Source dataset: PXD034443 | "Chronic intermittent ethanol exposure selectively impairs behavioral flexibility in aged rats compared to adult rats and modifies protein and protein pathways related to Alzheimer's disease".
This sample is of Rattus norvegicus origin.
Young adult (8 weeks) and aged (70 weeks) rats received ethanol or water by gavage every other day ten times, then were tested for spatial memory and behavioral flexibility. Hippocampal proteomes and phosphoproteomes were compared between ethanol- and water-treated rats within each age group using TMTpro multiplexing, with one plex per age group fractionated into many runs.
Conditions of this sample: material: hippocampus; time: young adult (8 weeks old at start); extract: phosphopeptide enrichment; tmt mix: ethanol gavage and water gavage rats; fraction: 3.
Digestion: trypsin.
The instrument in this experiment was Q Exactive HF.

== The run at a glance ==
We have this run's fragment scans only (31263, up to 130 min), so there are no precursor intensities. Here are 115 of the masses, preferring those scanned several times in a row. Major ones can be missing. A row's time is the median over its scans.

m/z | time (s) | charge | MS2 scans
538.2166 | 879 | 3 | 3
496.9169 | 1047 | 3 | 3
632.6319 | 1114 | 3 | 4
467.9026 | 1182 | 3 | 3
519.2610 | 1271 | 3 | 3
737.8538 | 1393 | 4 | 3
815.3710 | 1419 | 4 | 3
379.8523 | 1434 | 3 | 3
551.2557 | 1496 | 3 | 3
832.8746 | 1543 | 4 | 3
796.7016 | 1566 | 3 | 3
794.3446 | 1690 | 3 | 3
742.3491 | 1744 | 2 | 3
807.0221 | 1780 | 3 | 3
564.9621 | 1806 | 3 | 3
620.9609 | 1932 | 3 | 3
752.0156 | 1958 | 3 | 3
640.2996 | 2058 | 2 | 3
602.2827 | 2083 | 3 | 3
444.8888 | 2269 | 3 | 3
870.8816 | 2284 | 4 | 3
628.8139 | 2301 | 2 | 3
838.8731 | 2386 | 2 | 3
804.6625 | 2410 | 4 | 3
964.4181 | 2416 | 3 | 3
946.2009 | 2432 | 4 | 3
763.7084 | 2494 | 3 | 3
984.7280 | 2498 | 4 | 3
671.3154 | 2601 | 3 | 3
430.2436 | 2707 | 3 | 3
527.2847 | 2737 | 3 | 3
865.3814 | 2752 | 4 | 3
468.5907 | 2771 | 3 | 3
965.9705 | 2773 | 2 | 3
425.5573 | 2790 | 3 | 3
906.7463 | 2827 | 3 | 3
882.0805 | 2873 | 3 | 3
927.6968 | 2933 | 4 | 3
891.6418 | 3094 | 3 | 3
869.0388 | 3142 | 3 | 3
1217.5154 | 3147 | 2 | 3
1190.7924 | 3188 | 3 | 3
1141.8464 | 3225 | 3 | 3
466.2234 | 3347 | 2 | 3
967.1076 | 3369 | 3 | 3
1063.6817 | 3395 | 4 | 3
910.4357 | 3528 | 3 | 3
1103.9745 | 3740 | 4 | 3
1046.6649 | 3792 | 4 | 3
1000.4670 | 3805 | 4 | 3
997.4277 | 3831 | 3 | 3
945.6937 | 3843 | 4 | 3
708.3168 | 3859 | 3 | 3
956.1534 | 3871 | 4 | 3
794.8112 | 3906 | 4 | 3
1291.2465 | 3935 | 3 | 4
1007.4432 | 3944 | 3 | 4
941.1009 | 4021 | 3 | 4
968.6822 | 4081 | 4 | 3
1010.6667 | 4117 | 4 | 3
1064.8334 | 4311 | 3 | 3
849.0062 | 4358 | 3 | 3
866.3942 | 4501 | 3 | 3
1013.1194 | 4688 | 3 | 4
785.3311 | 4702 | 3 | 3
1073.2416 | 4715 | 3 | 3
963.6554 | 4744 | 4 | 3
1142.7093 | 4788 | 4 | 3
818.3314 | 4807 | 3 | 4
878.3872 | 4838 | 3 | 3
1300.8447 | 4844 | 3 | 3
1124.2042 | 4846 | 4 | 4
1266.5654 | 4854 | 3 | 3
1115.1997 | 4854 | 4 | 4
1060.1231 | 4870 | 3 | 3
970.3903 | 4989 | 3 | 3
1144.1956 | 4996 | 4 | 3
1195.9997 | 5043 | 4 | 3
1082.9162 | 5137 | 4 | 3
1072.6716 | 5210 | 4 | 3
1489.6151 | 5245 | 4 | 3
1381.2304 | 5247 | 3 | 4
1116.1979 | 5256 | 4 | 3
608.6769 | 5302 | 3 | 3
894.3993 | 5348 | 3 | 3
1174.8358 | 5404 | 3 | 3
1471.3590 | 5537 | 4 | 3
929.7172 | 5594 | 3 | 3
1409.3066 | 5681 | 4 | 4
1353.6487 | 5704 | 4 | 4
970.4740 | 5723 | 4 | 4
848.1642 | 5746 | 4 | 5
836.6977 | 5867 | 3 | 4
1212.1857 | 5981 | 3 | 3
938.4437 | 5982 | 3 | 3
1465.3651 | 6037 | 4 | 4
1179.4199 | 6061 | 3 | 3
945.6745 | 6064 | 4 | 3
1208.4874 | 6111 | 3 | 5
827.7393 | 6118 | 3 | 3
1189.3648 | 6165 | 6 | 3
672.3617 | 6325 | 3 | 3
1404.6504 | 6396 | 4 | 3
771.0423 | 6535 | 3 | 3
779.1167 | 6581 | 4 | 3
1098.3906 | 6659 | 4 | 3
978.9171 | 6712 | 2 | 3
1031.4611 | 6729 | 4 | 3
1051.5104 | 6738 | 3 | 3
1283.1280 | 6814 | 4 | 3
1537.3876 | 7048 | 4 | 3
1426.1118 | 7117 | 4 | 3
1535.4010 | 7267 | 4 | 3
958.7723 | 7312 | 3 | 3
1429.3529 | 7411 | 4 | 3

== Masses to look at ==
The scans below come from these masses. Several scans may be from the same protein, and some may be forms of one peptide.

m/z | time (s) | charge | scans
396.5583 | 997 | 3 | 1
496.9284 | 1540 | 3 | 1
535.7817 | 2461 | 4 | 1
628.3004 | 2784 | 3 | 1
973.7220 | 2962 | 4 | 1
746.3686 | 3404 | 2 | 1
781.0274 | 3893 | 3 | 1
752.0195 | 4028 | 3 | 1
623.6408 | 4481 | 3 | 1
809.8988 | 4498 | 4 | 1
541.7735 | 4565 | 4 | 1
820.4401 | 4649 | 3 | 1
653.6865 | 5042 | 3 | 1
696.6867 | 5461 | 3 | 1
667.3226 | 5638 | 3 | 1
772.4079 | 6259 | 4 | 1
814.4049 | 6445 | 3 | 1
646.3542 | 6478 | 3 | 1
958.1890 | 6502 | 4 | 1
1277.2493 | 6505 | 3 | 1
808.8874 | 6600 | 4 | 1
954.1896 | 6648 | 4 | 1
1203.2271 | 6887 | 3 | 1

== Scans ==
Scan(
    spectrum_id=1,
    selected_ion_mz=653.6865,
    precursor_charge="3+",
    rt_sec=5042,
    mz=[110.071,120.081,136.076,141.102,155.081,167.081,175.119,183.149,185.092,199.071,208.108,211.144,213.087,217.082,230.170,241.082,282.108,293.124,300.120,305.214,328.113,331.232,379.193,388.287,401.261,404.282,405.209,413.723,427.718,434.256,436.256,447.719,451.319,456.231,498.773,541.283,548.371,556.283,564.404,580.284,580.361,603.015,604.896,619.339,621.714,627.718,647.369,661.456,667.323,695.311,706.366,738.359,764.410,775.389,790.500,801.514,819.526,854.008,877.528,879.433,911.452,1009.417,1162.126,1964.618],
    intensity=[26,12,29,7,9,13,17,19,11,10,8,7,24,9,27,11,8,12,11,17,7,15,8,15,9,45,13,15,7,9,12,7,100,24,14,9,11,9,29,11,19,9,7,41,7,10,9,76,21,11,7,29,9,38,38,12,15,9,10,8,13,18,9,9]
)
Best hit: (+304.21)-EANSS(+79.97)PGLGTPLK(+304.21)
Probability correct: 95%
Other candidates: -
From: PDZ domain-containing protein 2 (Pdzd2, Q9QZR8)
Fragment annotation: 451.32 [y1] | 564.40 [y2] | 661.46 [y3] | 331.23 [y3++] | 819.53 [y5] | 434.26 [b1] | 619.34 [b3] | 706.37 [b4] | 801.51 [y5-H2O] | 401.26 [y5-H2O++] | 775.39 [b5-H3PO4] | 305.21 [intact tag]

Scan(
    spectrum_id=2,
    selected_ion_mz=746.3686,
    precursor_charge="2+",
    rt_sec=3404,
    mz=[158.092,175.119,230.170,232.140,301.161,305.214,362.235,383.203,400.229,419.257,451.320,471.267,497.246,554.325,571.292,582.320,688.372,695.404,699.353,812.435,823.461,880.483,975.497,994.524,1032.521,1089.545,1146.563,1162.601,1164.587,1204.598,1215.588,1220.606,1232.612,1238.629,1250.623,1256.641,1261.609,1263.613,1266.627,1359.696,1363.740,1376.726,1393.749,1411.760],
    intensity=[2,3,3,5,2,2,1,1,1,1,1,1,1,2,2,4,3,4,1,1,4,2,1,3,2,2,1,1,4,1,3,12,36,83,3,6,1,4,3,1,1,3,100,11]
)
Best hit: (+304.21)-GGYLQGNVS(+79.97)GR
Probability correct: 90%
Other candidates: -
From: Solute carrier family 7 member 11 (Slc7a11, A0ABK0LY33)
Fragment annotation: 175.12 [y1] | 232.14 [y2] | 362.24 [b1] | 419.26 [b2] | 582.32 [b3] | 695.40 [b4] | 823.46 [b5] | 880.48 [b6] | 994.52 [b7] | 158.09 [y1-NH3] | 301.16 [y3-H3PO4] | 400.23 [y4-H3PO4] | 571.29 [y6-H3PO4] | 699.35 [y7-H3PO4] | 812.44 [y8-H3PO4] | 975.50 [y9-H3PO4] | 1032.52 [y10-H3PO4] | 554.33 [a3] | 305.21 [intact tag]

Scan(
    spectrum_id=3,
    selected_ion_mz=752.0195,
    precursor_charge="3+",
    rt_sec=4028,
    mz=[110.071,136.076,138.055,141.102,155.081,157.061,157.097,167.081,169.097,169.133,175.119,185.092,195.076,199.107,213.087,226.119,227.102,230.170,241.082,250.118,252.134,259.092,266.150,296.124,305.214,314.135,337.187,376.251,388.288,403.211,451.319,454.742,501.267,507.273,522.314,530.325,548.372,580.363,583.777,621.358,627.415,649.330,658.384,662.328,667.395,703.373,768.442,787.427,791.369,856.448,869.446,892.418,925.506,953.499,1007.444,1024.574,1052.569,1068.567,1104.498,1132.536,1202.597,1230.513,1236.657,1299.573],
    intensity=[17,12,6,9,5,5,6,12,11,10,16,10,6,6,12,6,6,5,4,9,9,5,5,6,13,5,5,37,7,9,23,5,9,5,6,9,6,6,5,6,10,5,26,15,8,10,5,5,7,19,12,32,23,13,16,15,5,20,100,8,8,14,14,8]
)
Best hit: (+304.21)-APGQES(+79.97)PVPDTESTAPMR
Probability correct: 99%
Other candidates: -
From: Microtubule-associated protein 1A (Map1a, P34926)
Fragment annotation: 175.12 [y1] | 403.21 [y3] | 662.33 [y6] | 791.37 [y7] | 892.42 [y8] | 1007.44 [y9] | 1104.50 [y10] | 376.25 [b1] | 530.33 [b3] | 658.38 [b4] | 787.43 [b5] | 856.45 [b6-H3PO4] | 953.50 [b7-H3PO4] | 1052.57 [b8-H3PO4] | 1132.54 [b8-H2O] | 141.10 [int(AP-CO)] | 155.08 [int(PG)] | 169.10 [int(AP)] | 185.09 [int(PD-CO)] | 213.09 [int(PD)] | 296.12 [int(PDT-H2O)] | 314.14 [int(PDT)] | 305.21 [intact tag]

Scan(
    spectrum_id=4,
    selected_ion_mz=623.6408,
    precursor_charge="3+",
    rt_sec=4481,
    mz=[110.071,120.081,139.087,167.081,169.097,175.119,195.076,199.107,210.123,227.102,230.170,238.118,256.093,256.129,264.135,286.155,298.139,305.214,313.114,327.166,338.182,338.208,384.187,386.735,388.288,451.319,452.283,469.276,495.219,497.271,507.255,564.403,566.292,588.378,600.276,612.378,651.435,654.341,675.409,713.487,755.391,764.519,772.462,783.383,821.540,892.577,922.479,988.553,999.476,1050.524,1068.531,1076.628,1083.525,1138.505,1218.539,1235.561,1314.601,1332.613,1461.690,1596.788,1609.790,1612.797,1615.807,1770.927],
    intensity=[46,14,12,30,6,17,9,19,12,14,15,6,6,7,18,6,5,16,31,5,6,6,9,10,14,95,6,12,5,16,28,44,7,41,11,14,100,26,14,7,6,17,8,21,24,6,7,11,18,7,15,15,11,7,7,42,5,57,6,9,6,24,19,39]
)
Best hit: (+304.21)-FSDEFS(+79.97)PSHK(+304.21)
Probability correct: 99%
Other candidates: -
From: RNA helicase (Ddx50, D3ZG48)
Fragment annotation: 451.32 [y1] | 588.38 [y2] | 675.41 [y3] | 338.21 [y3++] | 772.46 [y4] | 386.74 [y4++] | 452.28 [b1] | 654.34 [b3] | 783.38 [b4] | 988.55 [y6-H3PO4] | 999.48 [b6-H3PO4] | 755.39 [a4] | 110.07 [imm H] | 120.08 [imm F] | 305.21 [intact tag]

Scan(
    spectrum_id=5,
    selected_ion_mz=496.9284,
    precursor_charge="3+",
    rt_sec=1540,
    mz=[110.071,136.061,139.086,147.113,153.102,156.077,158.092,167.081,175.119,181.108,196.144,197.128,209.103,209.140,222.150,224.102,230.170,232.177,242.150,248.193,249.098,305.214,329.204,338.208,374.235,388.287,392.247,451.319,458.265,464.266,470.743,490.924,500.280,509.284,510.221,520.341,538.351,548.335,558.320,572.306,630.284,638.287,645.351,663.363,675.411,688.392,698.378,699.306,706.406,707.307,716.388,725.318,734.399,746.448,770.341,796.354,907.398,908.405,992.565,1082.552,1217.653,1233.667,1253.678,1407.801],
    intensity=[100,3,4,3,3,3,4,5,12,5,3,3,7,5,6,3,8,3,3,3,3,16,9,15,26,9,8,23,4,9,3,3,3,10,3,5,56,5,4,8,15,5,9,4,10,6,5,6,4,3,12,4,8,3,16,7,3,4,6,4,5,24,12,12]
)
Best hit: (+304.21)-S(+79.97)PSSAHSK(+304.21)
Probability correct: 85%
Other candidates: (+304.21)-SPS(+79.97)SAHSK(+304.21) (prob. 15%)
From: Lethal(2) giant larvae protein homolog 1 (Llgl1, Q8K4K5)
Fragment annotation for the leading candidate: 451.32 [y1] | 538.35 [y2] | 675.41 [y3] | 338.21 [y3++] | 746.45 [y4] | 509.28 [y7++] | 520.34 [y2-H2O] | 329.20 [y3-H2O++] | 500.28 [y7-H2O++] | 558.32 [b3-H3PO4] | 638.29 [b3-H2O] | 645.35 [b4-H3PO4] | 725.32 [b4-H2O] | 716.39 [b5-H3PO4] | 796.35 [b5-H2O] | 470.74 [b7-H3PO4++] | 464.27 [precursor-H3PO4+++] | 490.92 [precursor-H2O+++] | 181.11 [int(AH-CO)] | 209.10 [int(AH)] | 110.07 [imm H] | 305.21 [intact tag]

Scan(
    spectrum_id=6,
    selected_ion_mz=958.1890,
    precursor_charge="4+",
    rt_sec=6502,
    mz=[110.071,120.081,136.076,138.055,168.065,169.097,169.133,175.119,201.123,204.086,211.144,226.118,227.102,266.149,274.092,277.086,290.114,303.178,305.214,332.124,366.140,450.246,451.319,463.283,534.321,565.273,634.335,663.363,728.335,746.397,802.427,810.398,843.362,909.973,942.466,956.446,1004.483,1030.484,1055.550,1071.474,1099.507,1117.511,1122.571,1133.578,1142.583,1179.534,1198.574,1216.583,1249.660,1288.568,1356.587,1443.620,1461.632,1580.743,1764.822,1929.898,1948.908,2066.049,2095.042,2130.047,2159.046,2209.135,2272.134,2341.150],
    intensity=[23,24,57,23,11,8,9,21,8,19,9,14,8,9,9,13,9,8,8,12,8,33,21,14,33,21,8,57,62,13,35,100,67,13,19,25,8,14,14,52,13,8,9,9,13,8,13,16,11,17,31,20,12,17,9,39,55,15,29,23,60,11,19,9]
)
Best hit: (+304.21)-SAAEM(+15.99)YGSVPEHPS(+79.97)PSPLLSSSFDLDYDFQR
Probability correct: 30%
Other candidates: (+304.21)-SAAEM(+15.99)YGSVPEHPSPS(+79.97)PLLSSSFDLDYDFQR (prob. 20%); (+304.21)-SAAEM(+15.99)YGSVPEHPSPSPLLS(+79.97)SSFDLDYDFQR (prob. 15%); (+304.21)-SAAEM(+15.99)YGSVPEHPSPSPLLSSS(+79.97)FDLDYDFQR (prob. 15%)
From: Heterogeneous nuclear ribonucleoprotein C, isoform CRA_a (Hnrnpc, A6KEG3)
Fragment annotation for the leading candidate: 175.12 [y1] | 303.18 [y2] | 450.25 [y3] | 565.27 [y4] | 728.34 [y5] | 843.36 [y6] | 956.45 [y7] | 1071.47 [y8] | 463.28 [b2] | 534.32 [b3] | 663.36 [b4] | 810.40 [b5] | 1030.48 [b7] | 1117.51 [b8] | 1216.58 [b9] | 1461.63 [y12-H2O] | 746.40 [b5-CH4SO] | 1099.51 [b8-H2O] | 1198.57 [b9-H2O] | 1929.90 [b16-H3PO4] | 201.12 [int(LS)] | 211.14 [int(PL)] | 227.10 [int(PE)] | 277.09 [int(EM(+15.99))] | 110.07 [imm H] | 120.08 [imm F] | 136.08 [imm Y] | 305.21 [intact tag]

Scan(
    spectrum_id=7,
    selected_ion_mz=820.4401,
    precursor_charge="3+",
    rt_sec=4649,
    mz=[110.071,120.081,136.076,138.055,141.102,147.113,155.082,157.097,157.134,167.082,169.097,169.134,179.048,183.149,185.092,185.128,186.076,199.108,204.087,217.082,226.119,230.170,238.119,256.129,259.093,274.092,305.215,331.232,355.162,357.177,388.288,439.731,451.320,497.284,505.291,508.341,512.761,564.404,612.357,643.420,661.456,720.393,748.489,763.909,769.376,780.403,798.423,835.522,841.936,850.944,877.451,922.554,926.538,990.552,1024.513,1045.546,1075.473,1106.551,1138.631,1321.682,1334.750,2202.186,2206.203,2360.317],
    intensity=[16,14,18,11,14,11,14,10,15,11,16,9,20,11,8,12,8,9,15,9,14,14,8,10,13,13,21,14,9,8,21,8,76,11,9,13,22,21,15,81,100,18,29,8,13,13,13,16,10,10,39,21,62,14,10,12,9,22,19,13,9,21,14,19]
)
Best hit: (+304.21)-RIS(+79.97)PADTPVSESSSPLK(+304.21)
Probability correct: 99%
Other candidates: -
From: T-box brain transcription factor 1 (Tbr1, D4A6N8)
Fragment annotation: 451.32 [y1] | 564.40 [y2] | 661.46 [y3] | 331.23 [y3++] | 748.49 [y4] | 835.52 [y5] | 922.55 [y6] | 1138.63 [y8] | 1334.75 [y10] | 1024.51 [b6] | 512.76 [b6++] | 1321.68 [b9] | 769.38 [b11++] | 643.42 [b3-H3PO4] | 926.54 [b6-H3PO4] | 612.36 [b9-H3PO4++] | 720.39 [b11-H3PO4++] | 763.91 [b12-H3PO4++] | 850.94 [b14-H3PO4++] | 141.10 [int(PA-CO)] | 157.10 [int(SP-CO)] | 167.08 [int(SP-H2O)] | 169.10 [int(PA)] | 185.09 [int(SP)] | 199.11 [int(TP)] | 217.08 [int(DT)] | 305.22 [intact tag]

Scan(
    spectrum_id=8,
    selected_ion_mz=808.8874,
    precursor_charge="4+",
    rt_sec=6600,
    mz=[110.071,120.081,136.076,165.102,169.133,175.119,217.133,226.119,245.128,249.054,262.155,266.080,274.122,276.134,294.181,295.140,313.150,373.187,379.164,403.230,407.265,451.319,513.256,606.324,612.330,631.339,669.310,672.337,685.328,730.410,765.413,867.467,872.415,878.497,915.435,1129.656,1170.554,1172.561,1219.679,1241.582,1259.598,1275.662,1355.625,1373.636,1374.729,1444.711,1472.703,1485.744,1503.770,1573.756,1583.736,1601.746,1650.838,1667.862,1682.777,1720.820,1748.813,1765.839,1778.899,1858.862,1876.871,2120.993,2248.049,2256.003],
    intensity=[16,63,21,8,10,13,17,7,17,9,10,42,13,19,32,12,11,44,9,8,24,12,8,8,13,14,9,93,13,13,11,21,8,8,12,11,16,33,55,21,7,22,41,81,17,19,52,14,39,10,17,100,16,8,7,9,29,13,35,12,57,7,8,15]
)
Best hit: (+304.21)-RSSAGS(+79.97)LESNVEFQPFQPSQPPVLC(+57.02)S
Probability correct: 50%
Other candidates: (+304.21)-RSS(+79.97)AGSLESNVEFQPFQPSQPPVLC(+57.02)S (prob. 20%); (+304.21)-RS(+79.97)SAGSLESNVEFQPFQPSQPPVLC(+57.02)S (prob. 15%)
From: IQ motif and SEC7 domain-containing protein 1 (Iqsec1, A0A0G2JUG7)
Fragment annotation for the leading candidate: 266.08 [y2] | 379.16 [y3] | 672.34 [y6] | 1172.56 [b8] | 1259.60 [b9] | 1373.64 [b10] | 1472.70 [b11] | 1601.75 [b12] | 1748.81 [b13] | 1876.87 [b14] | 2120.99 [b16] | 513.26 [b7-H2O++] | 1241.58 [b9-H2O] | 1275.66 [b10-H3PO4] | 1355.63 [b10-H2O] | 1374.73 [b11-H3PO4] | 1503.77 [b12-H3PO4] | 1583.74 [b12-H2O] | 1650.84 [b13-H3PO4] | 1778.90 [b14-H3PO4] | 1858.86 [b14-H2O] | 1444.71 [a11] | 1573.76 [a12] | 1720.82 [a13] | 217.13 [int(PF-CO)] | 226.12 [int(QP)] | 245.13 [int(PF)] | 274.12 [int(LC(+57.02))] | 276.13 [int(FQ)] | 294.18 [int(PPV)] | 295.14 [int(QPS-H2O)] | 313.15 [int(QPS)] | 373.19 [int(FQP)] | 407.27 [int(PPVL)] | 606.32 [int(PSQPPV)] | 685.33 [int(PFQPSQ)] | 120.08 [imm F]

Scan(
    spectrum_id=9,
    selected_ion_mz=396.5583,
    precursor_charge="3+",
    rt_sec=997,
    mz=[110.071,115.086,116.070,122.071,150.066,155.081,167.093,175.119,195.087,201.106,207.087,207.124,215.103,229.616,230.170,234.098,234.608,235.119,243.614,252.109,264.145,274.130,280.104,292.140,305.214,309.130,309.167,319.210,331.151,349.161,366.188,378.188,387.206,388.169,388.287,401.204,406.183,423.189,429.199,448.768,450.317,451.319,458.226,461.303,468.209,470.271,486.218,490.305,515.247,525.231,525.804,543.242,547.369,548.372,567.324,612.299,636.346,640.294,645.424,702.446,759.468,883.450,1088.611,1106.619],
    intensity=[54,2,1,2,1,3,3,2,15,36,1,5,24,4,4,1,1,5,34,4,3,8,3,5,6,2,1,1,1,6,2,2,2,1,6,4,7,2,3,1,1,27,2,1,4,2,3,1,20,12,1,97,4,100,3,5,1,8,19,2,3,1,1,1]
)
Best hit: HGPHGGPPK(+304.21)
Probability correct: 99%
Other candidates: -
From: IQ motif and SEC7 domain-containing protein 1 (Iqsec1, A0A0G2JUG7)
Fragment annotation: 451.32 [y1] | 548.37 [y2] | 645.42 [y3] | 702.45 [y4] | 759.47 [y5] | 448.77 [y6++] | 525.80 [y8++] | 195.09 [b2] | 292.14 [b3] | 429.20 [b4] | 215.10 [b4++] | 486.22 [b5] | 243.61 [b5++] | 543.24 [b6] | 640.29 [b7] | 274.13 [b3-H2O] | 468.21 [b5-H2O] | 234.61 [b5-H2O++] | 525.23 [b6-H2O] | 167.09 [a2] | 264.15 [a3] | 401.20 [a4] | 458.23 [a5] | 515.25 [a6] | 612.30 [a7] | 155.08 [int(GP)] | 207.12 [int(PH-CO)] | 235.12 [int(PH)] | 252.11 [int(HGG)] | 349.16 [int(GPHG)] | 110.07 [imm H] | 305.21 [intact tag]

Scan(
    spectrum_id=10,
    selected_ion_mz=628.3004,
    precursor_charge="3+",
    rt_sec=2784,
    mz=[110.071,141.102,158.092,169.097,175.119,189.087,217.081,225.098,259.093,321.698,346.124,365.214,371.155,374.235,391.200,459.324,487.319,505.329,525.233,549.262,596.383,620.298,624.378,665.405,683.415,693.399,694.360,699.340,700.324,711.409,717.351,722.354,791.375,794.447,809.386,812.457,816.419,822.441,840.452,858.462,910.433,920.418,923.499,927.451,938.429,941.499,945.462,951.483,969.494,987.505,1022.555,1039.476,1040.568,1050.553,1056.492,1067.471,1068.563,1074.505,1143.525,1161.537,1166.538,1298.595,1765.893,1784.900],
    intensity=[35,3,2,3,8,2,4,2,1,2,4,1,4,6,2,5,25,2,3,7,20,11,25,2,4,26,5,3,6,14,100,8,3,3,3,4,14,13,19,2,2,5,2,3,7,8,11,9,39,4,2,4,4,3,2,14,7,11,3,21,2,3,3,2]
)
Best hit: (+304.21)-S(+79.97)LHSEEVPASDTAR
Probability correct: 99%
Other candidates: -
From: IQ motif and SEC7 domain-containing protein 1 (Iqsec1, A0A0G2JUG7)
Fragment annotation: 175.12 [y1] | 549.26 [y5] | 620.30 [y6] | 717.35 [y7] | 816.42 [y8] | 945.46 [y9] | 1074.51 [y10] | 1161.54 [y11] | 1298.60 [y12] | 722.35 [b3] | 809.39 [b4] | 938.43 [b5] | 1067.47 [b6] | 1166.54 [b7] | 158.09 [y1-NH3] | 699.34 [y7-H2O] | 700.32 [y7-NH3] | 927.45 [y9-H2O] | 1056.49 [y10-H2O] | 1143.53 [y11-H2O] | 487.32 [b2-H3PO4] | 624.38 [b3-H3PO4] | 711.41 [b4-H3PO4] | 791.38 [b4-H2O] | 840.45 [b5-H3PO4] | 920.42 [b5-H2O] | 969.49 [b6-H3PO4] | 525.23 [b6-H2O++] | 1068.56 [b7-H3PO4] | 694.36 [a3] | 910.43 [a5] | 1039.48 [a6] | 141.10 [int(PA-CO)] | 169.10 [int(PA)] | 189.09 [int(SE-CO)] | 217.08 [int(SE)] | 225.10 [int(HS)] | 259.09 [int(EE)] | 346.12 [int(SEE)] | 371.16 [int(PASD)] | 110.07 [imm H]

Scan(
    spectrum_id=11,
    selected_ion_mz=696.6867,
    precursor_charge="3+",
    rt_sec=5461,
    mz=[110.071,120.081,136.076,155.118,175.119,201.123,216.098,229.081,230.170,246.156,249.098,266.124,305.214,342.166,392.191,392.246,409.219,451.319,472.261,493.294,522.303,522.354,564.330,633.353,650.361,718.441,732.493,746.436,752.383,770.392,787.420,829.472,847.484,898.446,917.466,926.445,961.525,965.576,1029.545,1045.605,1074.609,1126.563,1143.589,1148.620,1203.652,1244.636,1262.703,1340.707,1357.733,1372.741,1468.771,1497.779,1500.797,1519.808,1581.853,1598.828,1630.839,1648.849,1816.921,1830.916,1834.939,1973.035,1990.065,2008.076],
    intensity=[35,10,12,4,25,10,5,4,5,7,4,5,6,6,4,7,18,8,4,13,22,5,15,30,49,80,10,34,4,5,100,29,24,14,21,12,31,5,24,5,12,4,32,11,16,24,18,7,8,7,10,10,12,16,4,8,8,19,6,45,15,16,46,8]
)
Best hit: (+304.21)-STAS(+79.97)LTNLEHQIYAR
Probability correct: 99%
Other candidates: -
From: Vacuolar protein sorting 13 homolog D (Vps13d, A0A8I6GHP9)
Fragment annotation: 175.12 [y1] | 246.16 [y2] | 409.22 [y3] | 522.30 [y4] | 650.36 [y5] | 787.42 [y6] | 1029.55 [y8] | 1143.59 [y9] | 1244.64 [y10] | 1357.73 [y11] | 392.25 [b1] | 493.29 [b2] | 564.33 [b3] | 392.19 [y3-NH3] | 770.39 [y6-NH3] | 898.45 [y7-H2O] | 1126.56 [y9-NH3] | 1497.78 [y13-H3PO4] | 1598.83 [y14-H3PO4] | 633.35 [b4-H3PO4] | 746.44 [b5-H3PO4] | 847.48 [b6-H3PO4] | 961.53 [b7-H3PO4] | 1074.61 [b8-H3PO4] | 1203.65 [b9-H3PO4] | 1340.71 [b10-H3PO4] | 1468.77 [b11-H3PO4] | 1581.85 [b12-H3PO4] | 216.10 [int(TN)] | 266.12 [int(HQ)] | 110.07 [imm H] | 136.08 [imm Y] | 305.21 [intact tag]

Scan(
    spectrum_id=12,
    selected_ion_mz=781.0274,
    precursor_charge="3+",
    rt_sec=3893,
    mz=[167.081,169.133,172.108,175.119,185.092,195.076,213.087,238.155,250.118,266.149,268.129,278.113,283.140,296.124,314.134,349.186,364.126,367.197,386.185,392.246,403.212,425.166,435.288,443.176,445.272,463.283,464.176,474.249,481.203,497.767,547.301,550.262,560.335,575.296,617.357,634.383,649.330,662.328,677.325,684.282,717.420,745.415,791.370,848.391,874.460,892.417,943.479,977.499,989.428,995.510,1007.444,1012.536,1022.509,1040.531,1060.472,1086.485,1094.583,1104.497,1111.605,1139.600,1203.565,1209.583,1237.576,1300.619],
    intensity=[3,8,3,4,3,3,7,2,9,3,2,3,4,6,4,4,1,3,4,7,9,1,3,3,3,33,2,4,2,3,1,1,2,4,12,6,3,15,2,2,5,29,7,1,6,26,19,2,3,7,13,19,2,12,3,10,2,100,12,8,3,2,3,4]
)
Against scan 3, the neutral mass is about 87.02 Da heavier. Shared peaks include scan 3's y1, y3, y6, y7, y8, y9 and y10. Shifted by that mass: that scan's b1 to 463.28 (b2 here), b3 to 617.36 (b4 here), b4 to 745.42 (b5 here), b5 to 874.46 (b6 here).
Best hit: (+304.21)-SAPGQES(+79.97)PVPDTESTAPMR
Probability correct: 99%
Other candidates: -
From: Microtubule-associated protein 1A (Map1a, P34926)
Fragment annotation: 175.12 [y1] | 403.21 [y3] | 474.25 [y4] | 575.30 [y5] | 662.33 [y6] | 791.37 [y7] | 892.42 [y8] | 1007.44 [y9] | 1104.50 [y10] | 1203.57 [y11] | 1300.62 [y12] | 392.25 [b1] | 463.28 [b2] | 560.34 [b3] | 617.36 [b4] | 745.42 [b5] | 874.46 [b6] | 1237.58 [b9] | 386.19 [y3-NH3] | 989.43 [y9-H2O] | 1086.49 [y10-H2O] | 445.27 [b2-H2O] | 943.48 [b7-H3PO4] | 1040.53 [b8-H3PO4] | 1139.60 [b9-H3PO4] | 435.29 [a2] | 717.42 [a5] | 1209.58 [a9] | 185.09 [int(PD-CO)] | 213.09 [int(PD)] | 283.14 [int(PGQ)] | 296.12 [int(PDT-H2O)] | 314.13 [int(PDT)] | 364.13 [int(S(+79.97)PV)] | 443.18 [int(PDTE)]

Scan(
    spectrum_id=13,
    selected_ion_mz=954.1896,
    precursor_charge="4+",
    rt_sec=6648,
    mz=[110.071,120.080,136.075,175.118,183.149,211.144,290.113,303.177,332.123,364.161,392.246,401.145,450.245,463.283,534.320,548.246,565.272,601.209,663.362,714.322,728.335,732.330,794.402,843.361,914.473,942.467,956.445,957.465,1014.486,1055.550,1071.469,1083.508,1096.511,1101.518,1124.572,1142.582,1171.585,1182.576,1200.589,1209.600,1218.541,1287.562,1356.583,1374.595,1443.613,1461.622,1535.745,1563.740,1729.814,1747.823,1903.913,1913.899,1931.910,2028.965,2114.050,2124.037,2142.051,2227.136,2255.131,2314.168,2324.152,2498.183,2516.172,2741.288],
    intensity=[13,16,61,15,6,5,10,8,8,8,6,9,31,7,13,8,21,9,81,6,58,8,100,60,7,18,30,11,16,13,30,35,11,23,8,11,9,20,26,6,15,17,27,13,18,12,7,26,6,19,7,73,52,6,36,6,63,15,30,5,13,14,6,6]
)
Best hit: (+304.21)-SAAEMYGSVPEHPSPSPLLSSS(+79.97)FDLDYDFQR
Probability correct: 95%
Other candidates: -
From: Heterogeneous nuclear ribonucleoprotein C, isoform CRA_a (Hnrnpc, A6KEG3)
Fragment annotation: 175.12 [y1] | 303.18 [y2] | 450.25 [y3] | 565.27 [y4] | 728.34 [y5] | 843.36 [y6] | 956.45 [y7] | 1071.47 [y8] | 1218.54 [y9] | 392.25 [b1] | 463.28 [b2] | 534.32 [b3] | 663.36 [b4] | 794.40 [b5] | 957.47 [b6] | 1014.49 [b7] | 1101.52 [b8] | 1200.59 [b9] | 1563.74 [b12] | 1747.82 [b14] | 1931.91 [b16] | 2028.97 [b17] | 2142.05 [b18] | 2255.13 [b19] | 1171.59 [b20++] | 548.25 [y4-NH3] | 1287.56 [y10-H3PO4] | 1374.60 [y11-H3PO4] | 1461.62 [y12-H3PO4] | 2516.17 [y22-H3PO4] | 1083.51 [b8-H2O] | 1182.58 [b9-H2O] | 1729.81 [b14-H2O] | 1913.90 [b16-H2O] | 2124.04 [b18-H2O] | 2324.15 [b20-H2O] | 1535.75 [a12] | 1903.91 [a16] | 2114.05 [a18] | 2227.14 [a19] | 183.15 [int(PL-CO)] | 211.14 [int(PL)] | 364.16 [int(PEH)] | 110.07 [imm H] | 120.08 [imm F] | 136.08 [imm Y]

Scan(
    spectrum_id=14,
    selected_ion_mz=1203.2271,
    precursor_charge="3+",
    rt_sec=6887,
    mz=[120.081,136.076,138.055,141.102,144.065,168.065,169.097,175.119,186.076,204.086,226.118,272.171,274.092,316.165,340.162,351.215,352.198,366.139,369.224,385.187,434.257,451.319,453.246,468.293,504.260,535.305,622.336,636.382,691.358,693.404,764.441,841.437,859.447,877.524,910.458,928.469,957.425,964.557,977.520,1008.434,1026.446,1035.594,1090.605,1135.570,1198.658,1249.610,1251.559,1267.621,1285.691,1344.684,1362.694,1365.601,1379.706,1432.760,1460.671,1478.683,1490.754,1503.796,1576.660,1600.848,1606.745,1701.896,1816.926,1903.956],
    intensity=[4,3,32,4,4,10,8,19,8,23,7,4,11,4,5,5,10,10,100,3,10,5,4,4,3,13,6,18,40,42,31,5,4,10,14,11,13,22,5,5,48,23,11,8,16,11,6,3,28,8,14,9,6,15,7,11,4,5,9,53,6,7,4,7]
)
Best hit: (+304.21)-ETSS(+79.97)PAS(+79.97)PQNLQSDTPAFSYASLAGPAVPPR
Probability correct: 98%
Other candidates: -
From: Microtubule-associated protein 1A (Map1a, P34926)
Fragment annotation: 175.12 [y1] | 272.17 [y2] | 369.22 [y3] | 468.29 [y4] | 636.38 [y6] | 693.40 [y7] | 764.44 [y8] | 877.52 [y9] | 964.56 [y10] | 1035.59 [y11] | 1198.66 [y12] | 1285.69 [y13] | 1432.76 [y14] | 1503.80 [y15] | 1600.85 [y16] | 1701.90 [y17] | 1816.93 [y18] | 1903.96 [y19] | 434.26 [b1] | 535.31 [b2] | 622.34 [b3] | 957.43 [b6] | 1576.66 [b11] | 351.22 [y3-H2O] | 352.20 [y3-NH3] | 691.36 [b4-H3PO4] | 859.45 [b6-H3PO4] | 1026.45 [b7-H3PO4] | 1251.56 [b9-H3PO4] | 1365.60 [b10-H3PO4] | 1478.68 [b11-H3PO4] | 1606.75 [b12-H3PO4] | 141.10 [int(PA-CO)] | 169.10 [int(PA)] | 226.12 [int(PQ)] | 316.17 [int(PAF)] | 340.16 [int(PQN)] | 453.25 [int(PQNL)] | 120.08 [imm F] | 136.08 [imm Y]

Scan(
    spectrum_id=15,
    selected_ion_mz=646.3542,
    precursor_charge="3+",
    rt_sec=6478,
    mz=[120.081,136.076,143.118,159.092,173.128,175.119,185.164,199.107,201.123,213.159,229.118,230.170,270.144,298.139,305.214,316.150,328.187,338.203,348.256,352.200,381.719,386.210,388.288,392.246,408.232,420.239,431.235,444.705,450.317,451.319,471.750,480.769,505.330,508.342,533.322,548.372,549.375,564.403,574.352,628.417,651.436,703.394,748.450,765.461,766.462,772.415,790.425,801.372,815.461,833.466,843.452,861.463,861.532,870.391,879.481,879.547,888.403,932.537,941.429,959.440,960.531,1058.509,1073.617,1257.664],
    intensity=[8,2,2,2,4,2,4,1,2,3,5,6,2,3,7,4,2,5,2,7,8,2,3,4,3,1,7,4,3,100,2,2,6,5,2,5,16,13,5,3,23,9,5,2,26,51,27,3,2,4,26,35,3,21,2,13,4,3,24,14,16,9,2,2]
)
Best hit: (+304.21)-SLS(+79.97)ESAVLDSIK(+304.21)
Probability correct: 99%
Other candidates: -
From: Dedicator of cyto-kinesis 3 (Dock3, F1M4N6)
Fragment annotation: 451.32 [y1] | 564.40 [y2] | 651.44 [y3] | 766.46 [y4] | 879.55 [y5] | 392.25 [b1] | 505.33 [b2] | 801.37 [b4] | 888.40 [b5] | 959.44 [b6] | 1058.51 [b7] | 748.45 [y4-H2O] | 861.53 [y5-H2O] | 574.35 [b3-H3PO4] | 703.39 [b4-H3PO4] | 790.43 [b5-H3PO4] | 870.39 [b5-H2O] | 861.46 [b6-H3PO4] | 941.43 [b6-H2O] | 960.53 [b7-H3PO4] | 1073.62 [b8-H3PO4] | 173.13 [int(SI-CO)] | 185.16 [int(VL-CO)] | 201.12 [int(SI)] | 213.16 [int(VL)] | 229.12 [int(LD)] | 298.14 [int(LDS-H2O)] | 316.15 [int(LDS)] | 328.19 [int(VLD)] | 305.21 [intact tag]

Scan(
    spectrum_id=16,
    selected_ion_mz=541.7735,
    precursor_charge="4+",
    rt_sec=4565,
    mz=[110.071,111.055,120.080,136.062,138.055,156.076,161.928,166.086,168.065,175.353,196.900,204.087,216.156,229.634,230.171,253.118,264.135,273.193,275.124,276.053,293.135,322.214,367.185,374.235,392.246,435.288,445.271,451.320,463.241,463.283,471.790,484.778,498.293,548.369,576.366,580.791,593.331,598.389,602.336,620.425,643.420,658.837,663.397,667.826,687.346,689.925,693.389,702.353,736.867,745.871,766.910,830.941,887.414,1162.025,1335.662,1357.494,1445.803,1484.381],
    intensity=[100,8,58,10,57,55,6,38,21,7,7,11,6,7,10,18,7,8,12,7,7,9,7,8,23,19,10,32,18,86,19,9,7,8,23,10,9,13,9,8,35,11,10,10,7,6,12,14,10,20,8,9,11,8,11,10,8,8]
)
Best hit: (+304.21)-SALSSS(+79.97)LRDLSEAGLHH
Probability correct: 70%
Other candidates: (+304.21)-SALSS(+79.97)SLRDLSEAGLHH (prob. 15%); (+304.21)-SALSSSLRDLS(+79.97)EAGLHH (prob. 10%)
From: a variant or close relative of IQ motif and SEC7 domain-containing protein 1 (Iqsec1, A0A0G2JUG7)
Fragment annotation for the leading candidate: 156.08 [y1] | 293.14 [y2] | 463.24 [y4] | 392.25 [b1] | 463.28 [b2] | 576.37 [b3] | 663.40 [b4] | 275.12 [y2-H2O] | 658.84 [y12-H3PO4++] | 702.35 [y13-H3PO4++] | 745.87 [y14-H3PO4++] | 445.27 [b2-H2O] | 602.34 [b9-H3PO4++] | 766.91 [b12-H3PO4++] | 830.94 [b14-H3PO4++] | 435.29 [a2] | 548.37 [a3] | 110.07 [imm H]

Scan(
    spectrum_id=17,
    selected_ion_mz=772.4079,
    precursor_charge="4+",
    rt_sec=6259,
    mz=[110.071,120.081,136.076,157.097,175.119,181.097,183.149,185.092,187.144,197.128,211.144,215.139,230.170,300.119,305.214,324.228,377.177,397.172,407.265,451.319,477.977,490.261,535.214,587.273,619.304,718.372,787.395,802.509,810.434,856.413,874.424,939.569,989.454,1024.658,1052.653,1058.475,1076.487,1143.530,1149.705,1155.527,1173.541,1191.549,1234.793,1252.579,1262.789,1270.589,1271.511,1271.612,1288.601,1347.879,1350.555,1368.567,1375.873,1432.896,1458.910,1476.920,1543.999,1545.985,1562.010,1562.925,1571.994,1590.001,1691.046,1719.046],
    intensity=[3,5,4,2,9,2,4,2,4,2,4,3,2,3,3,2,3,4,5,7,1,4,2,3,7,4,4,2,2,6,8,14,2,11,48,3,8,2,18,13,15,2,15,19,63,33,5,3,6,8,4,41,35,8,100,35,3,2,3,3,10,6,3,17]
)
Best hit: (+304.21)-LRVEHLPLLTIEPPSDSS(+79.97)VELSDR
Probability correct: 75%
Other candidates: (+304.21)-LRVEHLPLLTIEPPSDS(+79.97)SVELSDR (prob. 25%)
From: IQ motif and SEC7 domain-containing protein 1 (Iqsec1, A0A0G2JUG7)
Fragment annotation for the leading candidate: 175.12 [y1] | 377.18 [y3] | 490.26 [y4] | 619.30 [y5] | 718.37 [y6] | 1271.51 [y11] | 1368.57 [y12] | 802.51 [b4] | 939.57 [b5] | 1052.65 [b6] | 1149.71 [b7] | 1262.79 [b8] | 1375.87 [b9] | 1476.92 [b10] | 1590.00 [b11] | 1719.05 [b12] | 787.40 [y7-H3PO4] | 874.42 [y8-H3PO4] | 989.45 [y9-H3PO4] | 535.21 [y9-H2O++] | 1076.49 [y10-H3PO4] | 1173.54 [y11-H3PO4] | 587.27 [y11-H3PO4++] | 1270.59 [y12-H3PO4] | 1350.56 [y12-H2O] | 1458.91 [b10-H2O] | 1571.99 [b11-H2O] | 1024.66 [a6] | 1234.79 [a8] | 1347.88 [a9] | 1562.01 [a11] | 1691.05 [a12] | 157.10 [int(PS-CO)] | 183.15 [int(LP-CO)] | 185.09 [int(PS)] | 187.14 [int(LT-CO)] | 197.13 [int(LT-H2O)] | 211.14 [int(LP)] | 215.14 [int(LT)] | 300.12 [int(PSD)] | 324.23 [int(LPL)] | 397.17 [int(PPSD)] | 110.07 [imm H] | 305.21 [intact tag]

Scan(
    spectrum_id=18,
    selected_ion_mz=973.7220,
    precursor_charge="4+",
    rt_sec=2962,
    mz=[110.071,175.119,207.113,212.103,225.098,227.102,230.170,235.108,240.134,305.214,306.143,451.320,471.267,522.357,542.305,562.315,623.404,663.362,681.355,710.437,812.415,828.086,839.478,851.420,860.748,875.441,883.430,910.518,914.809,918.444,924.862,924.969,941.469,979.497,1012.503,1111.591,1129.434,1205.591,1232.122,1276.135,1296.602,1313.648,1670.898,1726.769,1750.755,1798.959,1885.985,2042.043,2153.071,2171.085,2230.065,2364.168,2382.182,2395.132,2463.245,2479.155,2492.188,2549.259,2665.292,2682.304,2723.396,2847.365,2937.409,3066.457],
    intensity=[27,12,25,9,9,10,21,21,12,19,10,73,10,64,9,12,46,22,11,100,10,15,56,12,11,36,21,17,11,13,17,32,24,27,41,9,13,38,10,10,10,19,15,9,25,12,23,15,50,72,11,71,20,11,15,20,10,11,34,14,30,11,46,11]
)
Best hit: (+304.21)-QETPDHPK(+304.21)EGASS(+79.97)SEPNVSDSNAESTAK(+304.21)
Probability correct: 50%
Other candidates: (+304.21)-QETPDHPK(+304.21)EGASSS(+79.97)EPNVSDSNAESTAK(+304.21) (prob. 30%); (+304.21)-QETPDHPK(+304.21)EGAS(+79.97)SSEPNVSDSNAESTAK(+304.21) (prob. 15%)
From: Diacylglycerol kinase gamma (Dgkg, P49620)
Fragment annotation for the leading candidate: 451.32 [y1] | 522.36 [y2] | 623.40 [y3] | 710.44 [y4] | 839.48 [y5] | 910.52 [y6] | 1111.59 [y8] | 1313.65 [y10] | 812.42 [y13++] | 562.32 [b2] | 663.36 [b3] | 875.44 [b5] | 1012.50 [b6] | 1670.90 [b9] | 1798.96 [b11] | 1885.99 [b12] | 2042.04 [b14-H3PO4] | 2171.09 [b15-H3PO4] | 2382.18 [b17-H3PO4] | 212.10 [int(PN)] | 227.10 [int(EP)] | 110.07 [imm H] | 305.21 [intact tag]

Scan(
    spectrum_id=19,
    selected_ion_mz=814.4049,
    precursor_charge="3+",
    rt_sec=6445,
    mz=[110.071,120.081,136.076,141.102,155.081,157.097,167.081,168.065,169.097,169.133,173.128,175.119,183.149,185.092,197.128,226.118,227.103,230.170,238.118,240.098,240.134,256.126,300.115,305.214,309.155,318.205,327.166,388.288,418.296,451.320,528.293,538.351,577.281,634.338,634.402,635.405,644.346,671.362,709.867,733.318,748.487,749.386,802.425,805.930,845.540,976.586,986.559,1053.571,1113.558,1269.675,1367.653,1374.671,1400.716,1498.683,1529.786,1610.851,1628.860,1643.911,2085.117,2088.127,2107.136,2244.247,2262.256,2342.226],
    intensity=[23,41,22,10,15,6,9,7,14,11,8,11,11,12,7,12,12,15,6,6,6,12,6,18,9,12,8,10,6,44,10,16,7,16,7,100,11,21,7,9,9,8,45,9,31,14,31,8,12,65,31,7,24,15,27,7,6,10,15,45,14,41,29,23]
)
Best hit: (+304.21)-S(+79.97)LDRLDS(+79.97)VDMPLPSK(+304.21)
Probability correct: 95%
Other candidates: -
From: Disks large-associated protein 4 (Dlgap4, P97839)
Fragment annotation: 451.32 [y1] | 538.35 [y2] | 635.41 [y3] | 318.21 [y3++] | 748.49 [y4] | 845.54 [y5] | 976.59 [y6] | 733.32 [b9++] | 1643.91 [y12-H3PO4] | 986.56 [b6-H3PO4] | 577.28 [b7-H3PO4++] | 1367.65 [b9-H3PO4] | 1498.68 [b10-H3PO4] | 305.21 [intact tag]

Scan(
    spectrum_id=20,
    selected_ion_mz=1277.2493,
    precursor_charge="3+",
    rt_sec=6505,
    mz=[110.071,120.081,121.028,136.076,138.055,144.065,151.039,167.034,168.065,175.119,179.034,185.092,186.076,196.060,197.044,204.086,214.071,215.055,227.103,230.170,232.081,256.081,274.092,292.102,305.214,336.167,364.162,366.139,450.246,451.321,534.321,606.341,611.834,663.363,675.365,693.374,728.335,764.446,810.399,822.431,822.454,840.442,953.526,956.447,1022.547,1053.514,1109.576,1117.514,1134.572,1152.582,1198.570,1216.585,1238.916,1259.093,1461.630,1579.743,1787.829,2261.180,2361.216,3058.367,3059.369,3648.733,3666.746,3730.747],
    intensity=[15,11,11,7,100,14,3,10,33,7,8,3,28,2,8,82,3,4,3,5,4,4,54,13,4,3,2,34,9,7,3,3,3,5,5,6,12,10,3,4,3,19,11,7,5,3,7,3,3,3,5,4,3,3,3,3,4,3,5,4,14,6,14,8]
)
Best hit: (+304.21)-SAAEM(+15.99)YGSVPEHPSPSPLLSSS(+79.97)FDLDYDFQR
Probability correct: 20%
Other candidates: (+304.21)-SAAEM(+15.99)YGSVPEHPSPSPLLSS(+79.97)SFDLDYDFQR (prob. 20%); (+304.21)-SAAEM(+15.99)YGSVPEHPSPSPLLS(+79.97)SSFDLDYDFQR (prob. 20%); (+304.21)-SAAEM(+15.99)YGSVPEHPS(+79.97)PSPLLSSSFDLDYDFQR (prob. 15%)
From: Heterogeneous nuclear ribonucleoprotein C, isoform CRA_a (Hnrnpc, A6KEG3), if the peptide is right
Fragment annotation for the leading candidate: 175.12 [y1] | 450.25 [y3] | 728.34 [y5] | 956.45 [y7] | 534.32 [b3] | 663.36 [b4] | 810.40 [b5] | 1117.51 [b8] | 1216.59 [b9] | 1579.74 [b12] | 1461.63 [y12-H3PO4] | 1053.51 [b8-CH4SO] | 1152.58 [b9-CH4SO] | 1198.57 [b9-H2O] | 110.07 [imm H] | 120.08 [imm F] | 136.08 [imm Y] | 305.21 [intact tag]

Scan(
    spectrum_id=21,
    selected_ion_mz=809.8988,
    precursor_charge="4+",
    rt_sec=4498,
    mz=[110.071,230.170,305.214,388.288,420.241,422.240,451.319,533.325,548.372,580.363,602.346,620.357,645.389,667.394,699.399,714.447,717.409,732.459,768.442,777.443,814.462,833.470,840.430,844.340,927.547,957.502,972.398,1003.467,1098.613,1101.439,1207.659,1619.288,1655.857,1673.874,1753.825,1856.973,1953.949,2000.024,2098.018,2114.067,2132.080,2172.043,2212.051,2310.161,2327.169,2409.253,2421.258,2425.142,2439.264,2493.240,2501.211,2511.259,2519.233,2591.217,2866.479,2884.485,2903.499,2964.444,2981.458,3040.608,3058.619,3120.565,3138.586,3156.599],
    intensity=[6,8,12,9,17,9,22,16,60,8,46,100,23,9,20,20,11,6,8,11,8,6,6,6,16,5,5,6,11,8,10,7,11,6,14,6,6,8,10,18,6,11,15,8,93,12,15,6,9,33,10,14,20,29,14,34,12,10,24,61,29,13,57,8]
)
Best hit: (+304.21)-DLSPPLNGSTVSC(+57.02)SPDRRT(+79.97)PS(+79.97)PK(+304.21)
Probability correct: 45%
Other candidates: (+304.21)-DLSPPLNGSTVSC(+57.02)S(+79.97)PDRRT(+79.97)PSPK(+304.21) (prob. 10%); (+304.21)-DLSPPLNGSTVSC(+57.02)S(+79.97)PDRRTPS(+79.97)PK(+304.21) (prob. 10%); (+304.21)-DLSPPLNGS(+79.97)TVSC(+57.02)SPDRRT(+79.97)PSPK(+304.21) (prob. 5%)
From: Microtubule-associated protein 1A (Map1a, P34926), if the peptide is right
Fragment annotation for the leading candidate: 451.32 [y1] | 548.37 [y2] | 420.24 [b1] | 533.33 [b2] | 620.36 [b3] | 717.41 [b4] | 814.46 [b5] | 927.55 [b6] | 1098.61 [b8] | 2425.14 [b19] | 714.45 [y4-H3PO4] | 1207.66 [y7-H3PO4] | 1753.83 [y12-H3PO4] | 1953.95 [y14-H3PO4] | 2098.02 [y16-H3PO4] | 2212.05 [y17-H3PO4] | 2519.23 [y20-H3PO4] | 602.35 [b3-H2O] | 699.40 [b4-H2O] | 2327.17 [b19-H3PO4] | 2591.22 [b21-H3PO4] | 422.24 [int(PPLN)] | 305.21 [intact tag]

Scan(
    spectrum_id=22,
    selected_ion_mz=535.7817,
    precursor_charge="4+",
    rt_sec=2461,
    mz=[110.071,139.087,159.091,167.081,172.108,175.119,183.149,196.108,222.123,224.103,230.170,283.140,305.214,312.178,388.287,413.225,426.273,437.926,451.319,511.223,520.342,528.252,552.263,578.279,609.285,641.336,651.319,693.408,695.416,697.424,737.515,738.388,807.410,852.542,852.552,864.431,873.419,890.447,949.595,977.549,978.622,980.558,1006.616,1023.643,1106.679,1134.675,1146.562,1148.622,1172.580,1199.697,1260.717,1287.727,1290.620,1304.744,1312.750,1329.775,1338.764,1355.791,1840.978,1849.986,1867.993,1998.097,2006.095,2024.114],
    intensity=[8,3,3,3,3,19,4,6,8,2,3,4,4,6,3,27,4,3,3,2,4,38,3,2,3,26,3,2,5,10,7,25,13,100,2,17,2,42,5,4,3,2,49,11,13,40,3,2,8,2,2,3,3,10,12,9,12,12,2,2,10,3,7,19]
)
Best hit: (+304.21)-K(+304.21)DPGQTS(+79.97)PLDTHR
Probability correct: 98%
Other candidates: -
From: Pleckstrin homology domain containing A6 (Plekha6, A0A8I6AI30)
Fragment annotation: 175.12 [y1] | 312.18 [y2] | 413.23 [y3] | 528.25 [y4] | 641.34 [y5] | 738.39 [y6] | 737.52 [b1] | 852.54 [b2] | 949.60 [b3] | 1006.62 [b4] | 1134.68 [b5] | 511.22 [y4-NH3] | 807.41 [y7-H3PO4] | 1304.74 [b7-H3PO4] | 978.62 [a4] | 1106.68 [a5] | 283.14 [int(PGQ)] | 110.07 [imm H] | 305.21 [intact tag]

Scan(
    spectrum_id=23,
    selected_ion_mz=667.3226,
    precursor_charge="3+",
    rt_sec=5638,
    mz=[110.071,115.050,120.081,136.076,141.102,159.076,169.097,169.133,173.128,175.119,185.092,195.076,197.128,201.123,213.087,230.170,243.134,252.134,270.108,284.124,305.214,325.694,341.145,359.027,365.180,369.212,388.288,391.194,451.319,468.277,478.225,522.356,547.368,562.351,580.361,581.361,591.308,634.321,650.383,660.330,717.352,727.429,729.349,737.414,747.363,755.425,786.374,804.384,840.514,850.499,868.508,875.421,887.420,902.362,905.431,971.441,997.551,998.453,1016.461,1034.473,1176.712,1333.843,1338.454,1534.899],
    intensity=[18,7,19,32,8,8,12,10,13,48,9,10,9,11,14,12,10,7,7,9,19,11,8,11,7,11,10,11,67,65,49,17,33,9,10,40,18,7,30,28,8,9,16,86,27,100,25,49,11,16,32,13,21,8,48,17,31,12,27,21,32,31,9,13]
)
Best hit: (+304.21)-YLSSLETGSS(+79.97)LSTDR
Probability correct: 95%
Other candidates: -
From: IQ motif and SEC7 domain-containing protein 1 (Iqsec1, A0A0G2JUG7)
Fragment annotation: 175.12 [y1] | 391.19 [y3] | 478.23 [y4] | 591.31 [y5] | 902.36 [y8] | 468.28 [b1] | 581.36 [b2] | 755.43 [b4] | 868.51 [b5] | 997.55 [b6] | 660.33 [y6-H3PO4] | 747.36 [y7-H3PO4] | 804.38 [y8-H3PO4] | 905.43 [y9-H3PO4] | 1034.47 [y10-H3PO4] | 650.38 [b3-H2O] | 737.41 [b4-H2O] | 850.50 [b5-H2O] | 727.43 [a4] | 840.51 [a5] | 159.08 [int(TG)] | 173.13 [int(LS-CO)] | 201.12 [int(LS)] | 243.13 [int(LE)] | 136.08 [imm Y] | 305.21 [intact tag]

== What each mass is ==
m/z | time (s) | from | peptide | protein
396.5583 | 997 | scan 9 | HGPHGGPPK(+304.21) | Iqsec1
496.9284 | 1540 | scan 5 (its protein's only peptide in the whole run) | (+304.21)-S(+79.97)PSSAHSK(+304.21) (site uncertain) | Llgl1 (rests on one peptide)
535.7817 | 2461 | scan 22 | (+304.21)-K(+304.21)DPGQTS(+79.97)PLDTHR | Plekha6
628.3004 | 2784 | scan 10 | (+304.21)-S(+79.97)LHSEEVPASDTAR | Iqsec1
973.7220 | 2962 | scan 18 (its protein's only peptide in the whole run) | (+304.21)-QETPDHPK(+304.21)EGASS(+79.97)SEPNVSDSNAESTAK(+304.21) (site uncertain) | Dgkg (rests on one peptide)
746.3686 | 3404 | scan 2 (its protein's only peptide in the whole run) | (+304.21)-GGYLQGNVS(+79.97)GR | Slc7a11 (rests on one peptide)
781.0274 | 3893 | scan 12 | (+304.21)-SAPGQES(+79.97)PVPDTESTAPMR | Map1a
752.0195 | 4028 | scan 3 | (+304.21)-APGQES(+79.97)PVPDTESTAPMR | Map1a
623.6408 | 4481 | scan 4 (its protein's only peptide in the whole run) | (+304.21)-FSDEFS(+79.97)PSHK(+304.21) | Ddx50 (rests on one peptide)
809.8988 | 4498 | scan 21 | (+304.21)-DLSPPLNGSTVSC(+57.02)SPDRRT(+79.97)PS(+79.97)PK(+304.21) (only a guess) | Map1a, if the peptide is right
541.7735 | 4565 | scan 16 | (+304.21)-SALSSS(+79.97)LRDLSEAGLHH (site uncertain) | a variant or close relative of Iqsec1
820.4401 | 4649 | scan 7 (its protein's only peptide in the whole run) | (+304.21)-RIS(+79.97)PADTPVSESSSPLK(+304.21) | Tbr1 (rests on one peptide)
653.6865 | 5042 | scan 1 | (+304.21)-EANSS(+79.97)PGLGTPLK(+304.21) | Pdzd2
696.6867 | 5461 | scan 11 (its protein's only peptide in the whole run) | (+304.21)-STAS(+79.97)LTNLEHQIYAR | Vps13d (rests on one peptide)
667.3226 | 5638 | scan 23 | (+304.21)-YLSSLETGSS(+79.97)LSTDR | Iqsec1
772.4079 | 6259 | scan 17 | (+304.21)-LRVEHLPLLTIEPPSDSS(+79.97)VELSDR (site uncertain) | Iqsec1
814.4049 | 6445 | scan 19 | (+304.21)-S(+79.97)LDRLDS(+79.97)VDMPLPSK(+304.21) | Dlgap4
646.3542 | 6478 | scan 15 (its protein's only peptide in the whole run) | (+304.21)-SLS(+79.97)ESAVLDSIK(+304.21) | Dock3 (rests on one peptide)
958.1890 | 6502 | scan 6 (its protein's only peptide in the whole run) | (+304.21)-SAAEM(+15.99)YGSVPEHPS(+79.97)PSPLLSSSFDLDYDFQR (site uncertain) | Hnrnpc (rests on one peptide)
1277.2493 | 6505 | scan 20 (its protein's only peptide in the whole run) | (+304.21)-SAAEM(+15.99)YGSVPEHPSPSPLLSSS(+79.97)FDLDYDFQR (only a guess) | Hnrnpc, if the peptide is right (rests on one peptide)
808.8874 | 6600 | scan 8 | (+304.21)-RSSAGS(+79.97)LESNVEFQPFQPSQPPVLC(+57.02)S (site uncertain) | Iqsec1
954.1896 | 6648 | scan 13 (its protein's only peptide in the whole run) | (+304.21)-SAAEMYGSVPEHPSPSPLLSSS(+79.97)FDLDYDFQR | Hnrnpc (rests on one peptide)
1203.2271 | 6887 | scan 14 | (+304.21)-ETSS(+79.97)PAS(+79.97)PQNLQSDTPAFSYASLAGPAVPPR | Map1a

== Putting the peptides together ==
- Scans 3, 12 and 14: 3 peptides of Microtubule-associated protein 1A (Map1a, P34926). These scans cover residues 1778-1796 and 1982-2012 of its 2774 residues. Scan 21 may belong here too.
- Scans 8, 9, 10, 16, 17 and 23: 6 peptides of IQ motif and SEC7 domain-containing protein 1 (Iqsec1, A0A0G2JUG7) or of its close relatives.